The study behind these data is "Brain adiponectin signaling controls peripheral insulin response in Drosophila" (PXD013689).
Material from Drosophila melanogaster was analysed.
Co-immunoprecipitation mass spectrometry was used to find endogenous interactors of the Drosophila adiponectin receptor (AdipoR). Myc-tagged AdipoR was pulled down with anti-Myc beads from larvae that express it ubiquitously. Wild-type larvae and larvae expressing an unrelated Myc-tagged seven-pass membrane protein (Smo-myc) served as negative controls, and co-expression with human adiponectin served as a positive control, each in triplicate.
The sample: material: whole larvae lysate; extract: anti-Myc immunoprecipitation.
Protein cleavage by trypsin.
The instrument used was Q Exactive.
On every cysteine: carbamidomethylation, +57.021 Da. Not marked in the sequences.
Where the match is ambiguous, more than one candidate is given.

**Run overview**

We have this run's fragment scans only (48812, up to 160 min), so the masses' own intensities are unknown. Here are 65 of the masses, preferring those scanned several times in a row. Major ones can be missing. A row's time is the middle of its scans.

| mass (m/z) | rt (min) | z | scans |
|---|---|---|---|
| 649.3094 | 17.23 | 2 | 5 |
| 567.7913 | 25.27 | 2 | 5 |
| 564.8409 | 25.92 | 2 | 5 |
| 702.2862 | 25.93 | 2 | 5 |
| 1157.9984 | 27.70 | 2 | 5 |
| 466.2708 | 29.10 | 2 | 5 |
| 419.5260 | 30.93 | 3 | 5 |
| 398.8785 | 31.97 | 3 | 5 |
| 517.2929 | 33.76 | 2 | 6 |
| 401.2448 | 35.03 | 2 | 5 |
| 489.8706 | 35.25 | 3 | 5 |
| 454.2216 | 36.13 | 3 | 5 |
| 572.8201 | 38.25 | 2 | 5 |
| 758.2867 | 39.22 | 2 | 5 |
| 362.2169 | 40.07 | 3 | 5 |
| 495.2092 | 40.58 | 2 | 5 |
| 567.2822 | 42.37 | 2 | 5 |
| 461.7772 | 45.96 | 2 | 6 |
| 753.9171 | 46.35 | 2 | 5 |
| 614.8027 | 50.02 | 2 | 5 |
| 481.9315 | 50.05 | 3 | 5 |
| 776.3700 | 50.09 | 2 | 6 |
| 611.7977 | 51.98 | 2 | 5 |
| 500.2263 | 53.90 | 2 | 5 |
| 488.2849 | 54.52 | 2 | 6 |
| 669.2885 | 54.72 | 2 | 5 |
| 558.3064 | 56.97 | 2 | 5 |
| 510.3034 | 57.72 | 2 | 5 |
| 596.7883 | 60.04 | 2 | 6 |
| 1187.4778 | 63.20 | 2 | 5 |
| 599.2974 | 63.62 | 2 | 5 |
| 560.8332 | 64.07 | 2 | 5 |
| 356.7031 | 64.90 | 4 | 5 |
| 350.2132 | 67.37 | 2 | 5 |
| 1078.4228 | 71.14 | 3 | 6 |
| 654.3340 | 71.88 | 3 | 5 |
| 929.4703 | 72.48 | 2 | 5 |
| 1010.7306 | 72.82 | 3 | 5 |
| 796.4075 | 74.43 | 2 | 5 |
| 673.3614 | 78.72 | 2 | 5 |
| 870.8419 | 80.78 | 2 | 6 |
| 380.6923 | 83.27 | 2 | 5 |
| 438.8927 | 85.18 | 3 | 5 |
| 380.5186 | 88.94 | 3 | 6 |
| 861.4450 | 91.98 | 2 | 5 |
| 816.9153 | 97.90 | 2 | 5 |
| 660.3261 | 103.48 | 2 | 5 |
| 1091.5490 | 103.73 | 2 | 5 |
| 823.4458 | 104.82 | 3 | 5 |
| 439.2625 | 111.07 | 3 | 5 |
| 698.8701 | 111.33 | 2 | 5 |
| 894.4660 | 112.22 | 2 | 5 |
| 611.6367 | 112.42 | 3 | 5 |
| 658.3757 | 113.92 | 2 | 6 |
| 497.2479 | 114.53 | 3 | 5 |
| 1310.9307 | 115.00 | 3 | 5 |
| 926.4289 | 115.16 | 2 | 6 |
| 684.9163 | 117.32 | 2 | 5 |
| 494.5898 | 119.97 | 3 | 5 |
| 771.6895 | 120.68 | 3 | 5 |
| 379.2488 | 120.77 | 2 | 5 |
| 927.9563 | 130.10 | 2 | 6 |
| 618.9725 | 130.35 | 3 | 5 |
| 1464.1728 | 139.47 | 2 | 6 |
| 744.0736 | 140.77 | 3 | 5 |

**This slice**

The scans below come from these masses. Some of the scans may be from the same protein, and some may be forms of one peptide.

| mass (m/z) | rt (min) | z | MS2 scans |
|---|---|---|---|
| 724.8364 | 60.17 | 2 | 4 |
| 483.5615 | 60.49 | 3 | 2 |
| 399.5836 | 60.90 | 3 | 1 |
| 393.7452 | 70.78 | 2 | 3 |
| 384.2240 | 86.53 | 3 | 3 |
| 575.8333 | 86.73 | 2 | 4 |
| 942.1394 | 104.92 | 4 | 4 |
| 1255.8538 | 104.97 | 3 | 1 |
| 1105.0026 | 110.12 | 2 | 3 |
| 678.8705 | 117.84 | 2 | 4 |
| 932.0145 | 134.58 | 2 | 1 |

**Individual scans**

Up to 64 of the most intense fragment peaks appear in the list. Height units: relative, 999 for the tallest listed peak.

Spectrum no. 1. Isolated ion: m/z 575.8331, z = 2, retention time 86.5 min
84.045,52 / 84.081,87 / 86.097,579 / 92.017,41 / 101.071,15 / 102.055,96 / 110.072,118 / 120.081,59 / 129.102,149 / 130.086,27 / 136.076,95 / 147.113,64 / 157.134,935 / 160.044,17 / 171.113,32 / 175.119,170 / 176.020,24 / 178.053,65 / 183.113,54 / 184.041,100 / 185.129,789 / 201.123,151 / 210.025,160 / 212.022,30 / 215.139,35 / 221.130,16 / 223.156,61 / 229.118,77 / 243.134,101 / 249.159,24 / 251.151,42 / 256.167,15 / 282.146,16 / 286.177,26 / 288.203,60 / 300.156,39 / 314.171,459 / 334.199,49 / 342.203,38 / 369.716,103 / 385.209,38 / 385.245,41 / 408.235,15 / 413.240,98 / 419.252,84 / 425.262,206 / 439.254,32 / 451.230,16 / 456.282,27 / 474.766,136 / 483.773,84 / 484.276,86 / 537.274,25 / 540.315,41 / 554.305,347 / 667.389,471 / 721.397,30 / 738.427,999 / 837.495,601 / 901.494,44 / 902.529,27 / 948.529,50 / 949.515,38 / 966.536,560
Explained peaks: [(84.05, "immonium E-H2O"), (86.10, "immonium L/I"), (102.06, "immonium E"), (110.07, "immonium H"), (157.13, "a2"), (171.11, "int VA"), (175.12, "y1"), (185.13, "b2"), (201.12, "int EV-CO"), (215.14, "int LE-CO"), (223.16, "int HI-CO"), (229.12, "int EV"), (243.13, "int LE"), (251.15, "int HI"), (282.15, "int EVA-H2O"), (286.18, "a3"), (288.20, "y2"), (300.16, "int EVA"), (314.17, "b3"), (334.20, "y5 2+"), (342.20, "int LEV"), (369.72, "y6 2+"), (385.25, "a4"), (408.24, "y3-NH3"), (413.24, "b4"), (419.25, "y7 2+"), (425.26, "y3"), (451.23, "int AIEH"), (456.28, "a5"), (474.77, "y8-H2O 2+"), (483.77, "y8 2+"), (484.28, "b5"), (537.27, "y4-NH3"), (540.32, "y9 2+"), (554.31, "y4"), (667.39, "y5"), (721.40, "y6-NH3"), (738.43, "y6"), (837.50, "y7"), (948.53, "y8-H2O"), (949.52, "y8-NH3"), (966.54, "y8")]
Putative peptide: ALEVAIEHIR
Match confidence: 99%
Protein: Eukaryotic translation initiation factor 2 subunit 1 (eIF2alpha, P41374)

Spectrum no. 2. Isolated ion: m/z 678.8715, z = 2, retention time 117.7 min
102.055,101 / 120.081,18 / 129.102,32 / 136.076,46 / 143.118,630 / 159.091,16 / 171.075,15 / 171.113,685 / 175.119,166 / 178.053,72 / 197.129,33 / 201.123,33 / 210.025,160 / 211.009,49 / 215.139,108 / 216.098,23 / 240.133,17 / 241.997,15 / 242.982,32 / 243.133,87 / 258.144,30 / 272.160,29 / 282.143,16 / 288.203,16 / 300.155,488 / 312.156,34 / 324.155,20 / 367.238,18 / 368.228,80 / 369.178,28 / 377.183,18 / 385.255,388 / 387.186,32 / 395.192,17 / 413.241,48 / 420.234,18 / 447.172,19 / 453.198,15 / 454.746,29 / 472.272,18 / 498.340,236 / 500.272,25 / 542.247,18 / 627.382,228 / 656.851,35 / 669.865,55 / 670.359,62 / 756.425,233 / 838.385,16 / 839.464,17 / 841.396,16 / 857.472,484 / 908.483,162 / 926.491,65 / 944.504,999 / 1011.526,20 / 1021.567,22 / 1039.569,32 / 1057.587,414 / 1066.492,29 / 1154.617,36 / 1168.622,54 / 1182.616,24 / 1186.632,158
Explained peaks: [(102.06, "immonium E"), (143.12, "a2"), (171.11, "b2"), (175.12, "y1"), (201.12, "int LS"), (215.14, "int LE-CO"), (243.13, "int LE"), (272.16, "a3"), (282.14, "b3-H2O"), (288.20, "y2"), (300.16, "b3"), (368.23, "y3-NH3"), (385.26, "y3"), (413.24, "b4"), (420.23, "y7-H2O 2+"), (447.17, "int STEE"), (498.34, "y4"), (500.27, "b5"), (627.38, "y5"), (669.87, "parent-H2O 2+"), (670.36, "parent-NH3 2+"), (756.43, "y6"), (839.46, "y7-H2O"), (841.40, "b8-H2O"), (857.47, "y7"), (926.49, "y8-H2O"), (944.50, "y8"), (1039.57, "y9-H2O"), (1057.59, "y9"), (1168.62, "y10-H2O"), (1182.62, "b11"), (1186.63, "y10")]
Putative peptide: GLELSTEELPIR
Match confidence: 99%
Protein: Eukaryotic translation initiation factor 2 subunit 1 (eIF2alpha, P41374)

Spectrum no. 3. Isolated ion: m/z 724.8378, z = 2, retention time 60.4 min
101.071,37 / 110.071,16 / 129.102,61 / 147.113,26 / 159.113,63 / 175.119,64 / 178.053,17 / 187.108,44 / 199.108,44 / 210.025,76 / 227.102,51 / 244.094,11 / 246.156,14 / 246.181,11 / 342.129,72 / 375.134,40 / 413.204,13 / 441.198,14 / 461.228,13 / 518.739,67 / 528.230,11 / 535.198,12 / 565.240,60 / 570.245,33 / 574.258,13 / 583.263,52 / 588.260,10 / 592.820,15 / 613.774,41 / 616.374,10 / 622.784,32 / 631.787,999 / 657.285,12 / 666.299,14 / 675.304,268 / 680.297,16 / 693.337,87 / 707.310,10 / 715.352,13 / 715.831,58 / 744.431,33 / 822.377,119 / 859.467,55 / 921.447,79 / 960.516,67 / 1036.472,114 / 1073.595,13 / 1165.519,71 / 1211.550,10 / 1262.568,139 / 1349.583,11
Explained peaks: [(159.11, "a2"), (175.12, "y1"), (187.11, "b2"), (199.11, "int PE-CO"), (227.10, "int PE"), (342.13, "int PED"), (413.20, "b4"), (441.20, "int PEDV"), (461.23, "y7 2+"), (518.74, "y8 2+"), (528.23, "b5"), (565.24, "y4"), (570.25, "int PEDVE"), (574.26, "y9-H2O 2+"), (583.26, "y9 2+"), (622.78, "y10-H2O 2+"), (631.79, "y10 2+"), (666.30, "y11-H2O 2+"), (675.30, "y11 2+"), (693.34, "y5"), (715.83, "parent-H2O 2+"), (822.38, "y6"), (921.45, "y7"), (1036.47, "y8"), (1165.52, "y9"), (1262.57, "y10")]
Putative peptide: VSPEDVEKCTER
Match confidence: 99%
Protein: Eukaryotic translation initiation factor 2 subunit 1 (eIF2alpha, P41374)

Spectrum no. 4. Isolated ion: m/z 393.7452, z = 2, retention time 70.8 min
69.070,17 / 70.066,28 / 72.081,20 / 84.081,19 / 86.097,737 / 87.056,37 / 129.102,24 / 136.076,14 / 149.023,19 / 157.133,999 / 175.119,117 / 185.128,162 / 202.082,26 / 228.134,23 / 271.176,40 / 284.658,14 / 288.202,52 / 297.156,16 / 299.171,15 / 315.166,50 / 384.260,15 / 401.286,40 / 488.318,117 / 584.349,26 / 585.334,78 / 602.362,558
Explained peaks: [(86.10, "immonium L/I"), (87.06, "immonium N"), (157.13, "a2"), (175.12, "y1"), (185.13, "b2"), (202.08, "int NS"), (228.13, "int IN"), (271.18, "a3"), (288.20, "y2"), (297.16, "int INS-H2O"), (299.17, "b3"), (315.17, "int INS"), (384.26, "y3-NH3"), (401.29, "y3"), (488.32, "y4"), (584.35, "y5-H2O"), (585.33, "y5-NH3"), (602.36, "y5")]
Putative peptide: AINSLLR
Match confidence: 98%
Protein: Eukaryotic translation initiation factor 2 subunit 1 (eIF2alpha, P41374) (or a close relative)

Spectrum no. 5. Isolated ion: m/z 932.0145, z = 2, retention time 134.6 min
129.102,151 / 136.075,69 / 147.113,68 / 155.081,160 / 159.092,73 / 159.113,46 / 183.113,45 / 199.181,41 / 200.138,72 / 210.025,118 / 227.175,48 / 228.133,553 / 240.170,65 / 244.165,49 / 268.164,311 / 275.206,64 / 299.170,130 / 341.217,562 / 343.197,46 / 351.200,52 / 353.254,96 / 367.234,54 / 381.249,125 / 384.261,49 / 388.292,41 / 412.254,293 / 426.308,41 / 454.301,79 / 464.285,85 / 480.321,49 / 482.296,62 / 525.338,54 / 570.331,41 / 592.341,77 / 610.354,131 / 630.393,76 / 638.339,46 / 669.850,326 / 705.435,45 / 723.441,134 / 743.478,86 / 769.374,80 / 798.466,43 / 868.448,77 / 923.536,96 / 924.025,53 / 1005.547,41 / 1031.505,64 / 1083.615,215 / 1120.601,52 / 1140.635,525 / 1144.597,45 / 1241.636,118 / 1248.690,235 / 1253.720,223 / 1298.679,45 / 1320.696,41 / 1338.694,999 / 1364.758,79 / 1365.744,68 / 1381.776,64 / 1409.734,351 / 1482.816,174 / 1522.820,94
Explained peaks: [(129.10, "y1-H2O"), (136.08, "immonium Y"), (147.11, "y1"), (199.18, "int LI-CO"), (200.14, "a2"), (227.18, "int LI"), (228.13, "b2"), (341.22, "b3"), (412.25, "int NLIA"), (426.31, "a4"), (454.30, "b4"), (525.34, "b5"), (570.33, "int PPLYV"), (638.34, "y6"), (669.85, "y12 2+"), (769.37, "y7"), (868.45, "y8"), (1031.51, "y9"), (1144.60, "y10"), (1241.64, "y11"), (1338.69, "y12"), (1409.73, "y13"), (1522.82, "y14")]
Putative peptide: INLIAPPLYVMTTSTTK
Match confidence: 99%
Protein: Eukaryotic translation initiation factor 2 subunit 1 (eIF2alpha, P41374)

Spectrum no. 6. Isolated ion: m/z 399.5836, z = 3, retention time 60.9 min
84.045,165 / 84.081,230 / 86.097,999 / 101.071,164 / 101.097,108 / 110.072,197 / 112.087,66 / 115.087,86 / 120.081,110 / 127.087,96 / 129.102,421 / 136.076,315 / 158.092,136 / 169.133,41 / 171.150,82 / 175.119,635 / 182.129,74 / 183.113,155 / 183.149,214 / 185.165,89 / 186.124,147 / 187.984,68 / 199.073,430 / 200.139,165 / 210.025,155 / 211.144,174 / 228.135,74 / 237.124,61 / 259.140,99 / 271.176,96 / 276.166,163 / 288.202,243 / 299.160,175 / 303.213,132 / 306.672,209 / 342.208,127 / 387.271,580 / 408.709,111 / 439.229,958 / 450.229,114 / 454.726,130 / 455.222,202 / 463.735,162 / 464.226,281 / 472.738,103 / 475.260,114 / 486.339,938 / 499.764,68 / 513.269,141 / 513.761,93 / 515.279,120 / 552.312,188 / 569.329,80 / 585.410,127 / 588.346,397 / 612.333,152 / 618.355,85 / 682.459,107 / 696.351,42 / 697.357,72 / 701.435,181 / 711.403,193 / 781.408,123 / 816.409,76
Explained peaks: [(84.05, "immonium E-H2O"), (84.08, "immonium K-NH3"), (86.10, "immonium L/I"), (112.09, "immonium R-NH3"), (129.10, "a2"), (158.09, "y1-NH3"), (175.12, "y1"), (271.18, "y2-NH3"), (288.20, "y2"), (306.67, "b6 2+"), (387.27, "y3"), (486.34, "y4"), (515.28, "b5"), (585.41, "y5"), (612.33, "b6"), (682.46, "y6"), (711.40, "b7")]
Putative peptide: VGKTEPVVVIR
Match confidence: 99%
Protein: Eukaryotic translation initiation factor 2 subunit 1 (eIF2alpha, P41374)

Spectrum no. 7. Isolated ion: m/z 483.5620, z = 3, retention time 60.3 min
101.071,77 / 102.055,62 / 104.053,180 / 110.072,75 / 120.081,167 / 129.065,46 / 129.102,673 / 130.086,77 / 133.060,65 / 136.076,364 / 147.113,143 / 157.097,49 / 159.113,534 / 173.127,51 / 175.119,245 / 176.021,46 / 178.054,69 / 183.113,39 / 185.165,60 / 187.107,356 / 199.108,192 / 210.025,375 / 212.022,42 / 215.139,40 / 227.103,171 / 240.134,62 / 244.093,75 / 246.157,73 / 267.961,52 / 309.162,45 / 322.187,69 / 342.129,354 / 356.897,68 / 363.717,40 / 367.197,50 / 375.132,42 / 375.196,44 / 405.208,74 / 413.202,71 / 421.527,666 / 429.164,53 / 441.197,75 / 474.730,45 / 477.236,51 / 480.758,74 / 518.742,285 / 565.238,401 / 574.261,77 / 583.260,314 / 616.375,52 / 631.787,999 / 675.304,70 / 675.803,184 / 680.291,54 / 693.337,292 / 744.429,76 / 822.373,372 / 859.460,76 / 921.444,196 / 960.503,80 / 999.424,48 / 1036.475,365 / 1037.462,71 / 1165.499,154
Same neutral mass as scan 3, in a different charge state and at about the same time. Shared peaks include that scan's y5, y6, y7, y8, y8 2+, y9 2+, y10 2+ and y11 2+.
Explained peaks: [(102.06, "immonium E"), (159.11, "a2"), (175.12, "y1"), (187.11, "b2"), (199.11, "int PE-CO"), (227.10, "int PE"), (342.13, "int PED"), (405.21, "y3"), (413.20, "b4"), (421.53, "y10 3+"), (429.16, "int SPED"), (441.20, "int PEDV"), (518.74, "y8 2+"), (565.24, "y4"), (574.26, "y9-H2O 2+"), (583.26, "y9 2+"), (631.79, "y10 2+"), (675.30, "y11 2+"), (693.34, "y5"), (822.37, "y6"), (921.44, "y7"), (1036.48, "y8")]
Putative peptide: VSPEDVEKCTER
Match confidence: 99%
Protein: Eukaryotic translation initiation factor 2 subunit 1 (eIF2alpha, P41374)

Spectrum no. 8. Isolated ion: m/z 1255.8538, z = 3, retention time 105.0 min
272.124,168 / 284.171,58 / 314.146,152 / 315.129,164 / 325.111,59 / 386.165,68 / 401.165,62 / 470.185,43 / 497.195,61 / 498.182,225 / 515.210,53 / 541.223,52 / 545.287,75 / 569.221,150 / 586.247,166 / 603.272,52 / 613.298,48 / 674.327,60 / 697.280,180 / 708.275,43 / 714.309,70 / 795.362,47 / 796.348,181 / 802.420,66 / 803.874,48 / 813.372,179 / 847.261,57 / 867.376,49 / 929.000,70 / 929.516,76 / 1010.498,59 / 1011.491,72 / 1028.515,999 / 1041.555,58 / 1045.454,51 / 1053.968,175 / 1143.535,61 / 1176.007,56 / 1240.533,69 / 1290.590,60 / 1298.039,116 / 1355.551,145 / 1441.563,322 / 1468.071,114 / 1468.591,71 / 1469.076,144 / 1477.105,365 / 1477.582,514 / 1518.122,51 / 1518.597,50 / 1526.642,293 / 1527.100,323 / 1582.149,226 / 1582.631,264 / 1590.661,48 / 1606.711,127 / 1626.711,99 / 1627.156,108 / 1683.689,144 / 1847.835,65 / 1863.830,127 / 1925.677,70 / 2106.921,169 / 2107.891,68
Explained peaks: [(272.12, "b3"), (284.17, "y2"), (314.15, "int NAQ"), (315.13, "int AEN"), (386.17, "int AENA"), (401.17, "b4"), (497.20, "b5-H2O"), (498.18, "b5-NH3"), (515.21, "b5"), (545.29, "y4"), (569.22, "b6-NH3"), (586.25, "b6"), (674.33, "y5"), (697.28, "b7-NH3"), (714.31, "b7"), (795.36, "b8-H2O"), (796.35, "b8-NH3"), (802.42, "y6"), (803.87, "y13 2+"), (813.37, "b8"), (867.38, "b9-NH3"), (1010.50, "y8-H2O"), (1011.49, "y8-NH3"), (1028.52, "y8"), (1045.45, "y18-NH3 2+"), (1053.97, "y18 2+"), (1143.54, "y9"), (1176.01, "y20 2+"), (1240.53, "y21 2+"), (1290.59, "y10"), (1298.04, "y22 2+"), (1355.55, "y23 2+"), (1441.56, "y25 2+"), (1468.07, "y26-H2O 2+"), (1468.59, "y26-NH3 2+"), (1477.11, "y26 2+"), (1518.12, "y27-NH3 2+"), (1526.64, "y27 2+"), (1582.15, "y28-NH3 2+"), (1590.66, "y28 2+"), (1606.71, "y13"), (1863.83, "y15"), (2106.92, "y18")]
Putative peptide: AEAENAQVAGDDDEEDGADQEGMQFDPEKEFNHK
Match confidence: 99%
Protein: Eukaryotic translation initiation factor 2 subunit 1 (eIF2alpha, P41374)

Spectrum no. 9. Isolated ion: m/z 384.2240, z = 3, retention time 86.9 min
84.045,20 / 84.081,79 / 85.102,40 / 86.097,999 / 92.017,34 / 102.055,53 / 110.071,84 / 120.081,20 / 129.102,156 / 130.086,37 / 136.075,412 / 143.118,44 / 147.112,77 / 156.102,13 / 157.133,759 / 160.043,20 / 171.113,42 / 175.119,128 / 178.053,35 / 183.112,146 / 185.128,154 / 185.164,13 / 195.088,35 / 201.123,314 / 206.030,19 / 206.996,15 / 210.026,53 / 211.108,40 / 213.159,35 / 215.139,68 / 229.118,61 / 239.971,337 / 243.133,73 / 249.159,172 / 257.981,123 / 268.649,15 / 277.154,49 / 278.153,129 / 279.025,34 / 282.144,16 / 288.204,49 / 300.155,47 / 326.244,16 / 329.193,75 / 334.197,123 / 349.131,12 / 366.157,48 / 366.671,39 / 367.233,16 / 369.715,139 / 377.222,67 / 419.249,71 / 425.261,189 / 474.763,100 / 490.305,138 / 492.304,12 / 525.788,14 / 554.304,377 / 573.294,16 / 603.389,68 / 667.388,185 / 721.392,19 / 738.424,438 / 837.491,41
Same neutral mass as scan 1, in a different charge state and at about the same time. Recurring here: that scan's y3, y4, y5, y5 2+, y6, y6 2+, y7 and y7 2+.
Explained peaks: [(84.05, "immonium E-H2O"), (86.10, "immonium L/I"), (102.06, "immonium E"), (110.07, "immonium H"), (143.12, "int VA-CO"), (157.13, "a2"), (171.11, "int VA"), (175.12, "y1"), (185.13, "b2"), (201.12, "int EV-CO"), (211.11, "int EV-H2O"), (215.14, "int LE-CO"), (229.12, "int EV"), (243.13, "int LE"), (268.65, "y4-H2O 2+"), (282.14, "int EVA-H2O"), (288.20, "y2"), (300.16, "int EVA"), (334.20, "y5 2+"), (369.72, "y6 2+"), (419.25, "y7 2+"), (425.26, "y3"), (474.76, "y8-H2O 2+"), (554.30, "y4"), (667.39, "y5"), (721.39, "y6-NH3"), (738.42, "y6"), (837.49, "y7")]
Putative peptide: ALEVAIEHIR
Match confidence: 99%
Protein: Eukaryotic translation initiation factor 2 subunit 1 (eIF2alpha, P41374)

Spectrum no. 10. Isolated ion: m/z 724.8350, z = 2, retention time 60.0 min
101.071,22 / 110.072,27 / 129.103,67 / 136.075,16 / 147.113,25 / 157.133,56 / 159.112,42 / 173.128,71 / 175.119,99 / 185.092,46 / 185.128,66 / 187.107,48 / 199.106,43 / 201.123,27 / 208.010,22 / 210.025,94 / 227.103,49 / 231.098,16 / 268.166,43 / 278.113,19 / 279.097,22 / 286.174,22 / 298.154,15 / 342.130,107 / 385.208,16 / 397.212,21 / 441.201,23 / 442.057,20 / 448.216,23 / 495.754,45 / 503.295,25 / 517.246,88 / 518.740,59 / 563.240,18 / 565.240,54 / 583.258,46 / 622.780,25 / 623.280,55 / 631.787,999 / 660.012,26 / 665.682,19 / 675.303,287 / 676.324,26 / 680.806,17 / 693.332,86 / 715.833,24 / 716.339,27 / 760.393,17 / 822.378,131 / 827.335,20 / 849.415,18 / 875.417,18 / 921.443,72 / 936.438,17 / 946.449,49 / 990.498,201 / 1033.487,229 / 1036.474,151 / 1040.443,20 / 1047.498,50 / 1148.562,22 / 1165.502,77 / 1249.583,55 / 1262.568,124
Same precursor as scan 3 and at about the same time. The peaks in common include that scan's y6, y7, y8, y8 2+, y9 2+, y10, y10 2+ and y11 2+.
Explained peaks: [(159.11, "a2"), (175.12, "y1"), (185.09, "int SP"), (187.11, "b2"), (199.11, "int PE-CO"), (227.10, "int PE"), (231.10, "int TE"), (342.13, "int PED"), (517.25, "int VEKC"), (518.74, "y8 2+"), (565.24, "y4"), (583.26, "y9 2+"), (622.78, "y10-H2O 2+"), (623.28, "y10-NH3 2+"), (631.79, "y10 2+"), (675.30, "y11 2+"), (693.33, "y5"), (715.83, "parent-H2O 2+"), (716.34, "parent-H2O 2+ isotope"), (822.38, "y6"), (921.44, "y7"), (1036.47, "y8"), (1262.57, "y10")]
Putative peptide: VSPEDVEKCTER
Match confidence: 99%
Protein: Eukaryotic translation initiation factor 2 subunit 1 (eIF2alpha, P41374)

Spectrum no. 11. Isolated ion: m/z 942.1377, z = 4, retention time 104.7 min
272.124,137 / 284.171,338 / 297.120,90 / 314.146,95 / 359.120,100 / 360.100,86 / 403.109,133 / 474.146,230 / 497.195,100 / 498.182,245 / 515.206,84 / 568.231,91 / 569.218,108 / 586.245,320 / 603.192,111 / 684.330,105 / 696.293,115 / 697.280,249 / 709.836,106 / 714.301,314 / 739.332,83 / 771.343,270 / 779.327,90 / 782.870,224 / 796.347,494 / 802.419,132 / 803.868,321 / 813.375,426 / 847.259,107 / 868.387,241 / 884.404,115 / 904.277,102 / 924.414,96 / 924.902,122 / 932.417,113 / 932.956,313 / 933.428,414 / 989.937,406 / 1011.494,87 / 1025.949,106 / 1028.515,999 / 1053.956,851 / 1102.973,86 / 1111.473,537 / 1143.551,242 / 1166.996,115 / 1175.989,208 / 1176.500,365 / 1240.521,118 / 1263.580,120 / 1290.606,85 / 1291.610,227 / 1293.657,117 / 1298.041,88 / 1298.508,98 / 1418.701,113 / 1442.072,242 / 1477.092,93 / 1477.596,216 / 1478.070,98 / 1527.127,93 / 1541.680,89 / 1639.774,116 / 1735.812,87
Same neutral mass as scan 8, in a different charge state and at about the same time. Shared peaks include scan 8's y9, y10, y13 2+, y18 2+, y20 2+, y21 2+, y22 2+ and y26 2+.
Explained peaks: [(272.12, "b3"), (284.17, "y2"), (314.15, "int NAQ"), (359.12, "int AGDD"), (360.10, "int DDE"), (403.11, "int GDDD"), (497.20, "b5-H2O"), (498.18, "b5-NH3"), (515.21, "b5"), (568.23, "b6-H2O"), (569.22, "b6-NH3"), (586.25, "b6"), (696.29, "b7-H2O"), (697.28, "b7-NH3"), (709.84, "y11 2+"), (714.30, "b7"), (796.35, "b8-NH3"), (802.42, "y6"), (803.87, "y13 2+"), (813.38, "b8"), (868.39, "y14 2+"), (884.40, "b9"), (924.41, "b10-NH3"), (932.42, "y15 2+"), (989.94, "y16 2+"), (1011.49, "y8-NH3"), (1028.52, "y8"), (1053.96, "y18 2+"), (1102.97, "y19-NH3 2+"), (1111.47, "y19 2+"), (1143.55, "y9"), (1167.00, "y20-H2O 2+"), (1175.99, "y20 2+"), (1176.50, "y20 2+ isotope"), (1240.52, "y21 2+"), (1290.61, "y10"), (1298.04, "y22 2+"), (1477.09, "y26 2+"), (1477.60, "y26 2+ isotope")]
Putative peptide: AEAENAQVAGDDDEEDGADQEGMQFDPEKEFNHK
Match confidence: 99%
Protein: Eukaryotic translation initiation factor 2 subunit 1 (eIF2alpha, P41374)

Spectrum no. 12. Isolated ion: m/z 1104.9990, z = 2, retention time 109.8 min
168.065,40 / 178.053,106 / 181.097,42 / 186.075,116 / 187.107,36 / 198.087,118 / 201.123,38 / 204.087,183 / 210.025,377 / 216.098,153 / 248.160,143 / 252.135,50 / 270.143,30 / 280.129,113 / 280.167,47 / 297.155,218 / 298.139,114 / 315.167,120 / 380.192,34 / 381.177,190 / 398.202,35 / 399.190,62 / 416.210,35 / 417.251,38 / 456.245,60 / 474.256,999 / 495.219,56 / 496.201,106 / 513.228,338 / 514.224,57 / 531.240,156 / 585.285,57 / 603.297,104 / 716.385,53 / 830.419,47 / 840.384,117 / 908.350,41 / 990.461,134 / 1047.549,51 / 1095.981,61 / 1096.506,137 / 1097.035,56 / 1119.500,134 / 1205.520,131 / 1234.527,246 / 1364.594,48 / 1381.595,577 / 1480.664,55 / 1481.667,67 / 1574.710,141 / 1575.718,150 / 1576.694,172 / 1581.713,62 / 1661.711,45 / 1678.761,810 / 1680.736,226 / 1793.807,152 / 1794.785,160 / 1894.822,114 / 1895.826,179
Explained peaks: [(187.11, "int SV"), (198.09, "b2-H2O"), (201.12, "int VT"), (216.10, "b2"), (248.16, "y2"), (297.16, "b3-H2O"), (298.14, "b3-NH3"), (315.17, "b3"), (398.20, "b4-H2O"), (399.19, "b4-NH3"), (416.21, "b4"), (456.25, "y4-H2O"), (474.26, "y4"), (513.23, "b5-H2O"), (531.24, "b5"), (585.29, "y5-H2O"), (603.30, "y5"), (716.39, "y6"), (830.42, "y7"), (990.46, "y8"), (1119.50, "y9"), (1234.53, "y10"), (1381.60, "y11"), (1480.66, "y12"), (1481.67, "y12 isotope"), (1581.71, "y13"), (1678.76, "y14"), (1793.81, "y15"), (1894.82, "y16"), (1895.83, "y16 isotope")]
Putative peptide: QSVTDPTVFDECNLEPETK
Match confidence: 99%
Protein: Eukaryotic translation initiation factor 2 subunit 1 (eIF2alpha, P41374)

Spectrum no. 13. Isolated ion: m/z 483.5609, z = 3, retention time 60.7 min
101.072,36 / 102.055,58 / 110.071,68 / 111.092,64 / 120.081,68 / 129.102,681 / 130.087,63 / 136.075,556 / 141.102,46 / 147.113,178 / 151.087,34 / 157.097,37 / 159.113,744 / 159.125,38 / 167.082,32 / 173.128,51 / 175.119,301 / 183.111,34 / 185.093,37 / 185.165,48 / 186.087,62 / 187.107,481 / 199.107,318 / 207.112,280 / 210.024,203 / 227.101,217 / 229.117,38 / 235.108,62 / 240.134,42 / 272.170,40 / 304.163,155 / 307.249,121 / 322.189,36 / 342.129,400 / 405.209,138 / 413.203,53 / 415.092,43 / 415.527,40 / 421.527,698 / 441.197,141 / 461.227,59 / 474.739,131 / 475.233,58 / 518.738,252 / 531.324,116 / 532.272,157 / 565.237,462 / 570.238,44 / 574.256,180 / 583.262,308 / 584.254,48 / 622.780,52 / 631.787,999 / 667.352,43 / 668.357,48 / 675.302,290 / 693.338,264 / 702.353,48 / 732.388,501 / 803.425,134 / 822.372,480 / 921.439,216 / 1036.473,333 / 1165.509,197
The same neutral mass as scan 3, at another charge and at about the same time. Shared peaks include that scan's y7, y7 2+, y8, y8 2+, y9, y9 2+, y10 2+ and y11 2+.
Explained peaks: [(102.06, "immonium E"), (157.10, "int SP-CO"), (159.11, "a2"), (167.08, "int SP-H2O"), (175.12, "y1"), (185.09, "int SP"), (187.11, "b2"), (199.11, "int PE-CO"), (227.10, "int PE"), (229.12, "int VE"), (304.16, "y2"), (342.13, "int PED"), (405.21, "y3"), (413.20, "b4"), (421.53, "y10 3+"), (441.20, "int PEDV"), (461.23, "y7 2+"), (518.74, "y8 2+"), (565.24, "y4"), (570.24, "int PEDVE"), (574.26, "y9-H2O 2+"), (583.26, "y9 2+"), (622.78, "y10-H2O 2+"), (631.79, "y10 2+"), (675.30, "y11 2+"), (693.34, "y5"), (822.37, "y6"), (921.44, "y7"), (1036.47, "y8"), (1165.51, "y9")]
Putative peptide: VSPEDVEKCTER
Match confidence: 99%
Protein: Eukaryotic translation initiation factor 2 subunit 1 (eIF2alpha, P41374)

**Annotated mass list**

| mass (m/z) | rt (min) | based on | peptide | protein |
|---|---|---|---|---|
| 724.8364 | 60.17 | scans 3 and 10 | VSPEDVEKCTER | eIF2alpha |
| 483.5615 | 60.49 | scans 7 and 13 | VSPEDVEKCTER | eIF2alpha |
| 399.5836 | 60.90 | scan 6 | VGKTEPVVVIR | eIF2alpha |
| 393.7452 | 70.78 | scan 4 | AINSLLR | eIF2alpha (or a close relative) |
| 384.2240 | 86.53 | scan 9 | ALEVAIEHIR | eIF2alpha |
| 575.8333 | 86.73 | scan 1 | ALEVAIEHIR | eIF2alpha |
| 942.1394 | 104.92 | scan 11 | AEAENAQVAGDDDEEDGADQEGMQFDPEKEFNHK | eIF2alpha |
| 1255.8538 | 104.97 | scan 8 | AEAENAQVAGDDDEEDGADQEGMQFDPEKEFNHK | eIF2alpha |
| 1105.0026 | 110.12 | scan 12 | QSVTDPTVFDECNLEPETK | eIF2alpha |
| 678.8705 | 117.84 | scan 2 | GLELSTEELPIR | eIF2alpha |
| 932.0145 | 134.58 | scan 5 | INLIAPPLYVMTTSTTK | eIF2alpha |

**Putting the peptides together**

- Scans 1, 2, 3, 4, 5, 6, 7, 8, 9, 10, 11, 12 and 13: 8 peptides of Eukaryotic translation initiation factor 2 subunit 1 (eIF2alpha, P41374). These scans cover residues 64-74, 89-100, 106-112, 153-171, 213-241, 248-257 and 291-324 of its 341 residues. 1 of the peptides could also come from a close relative.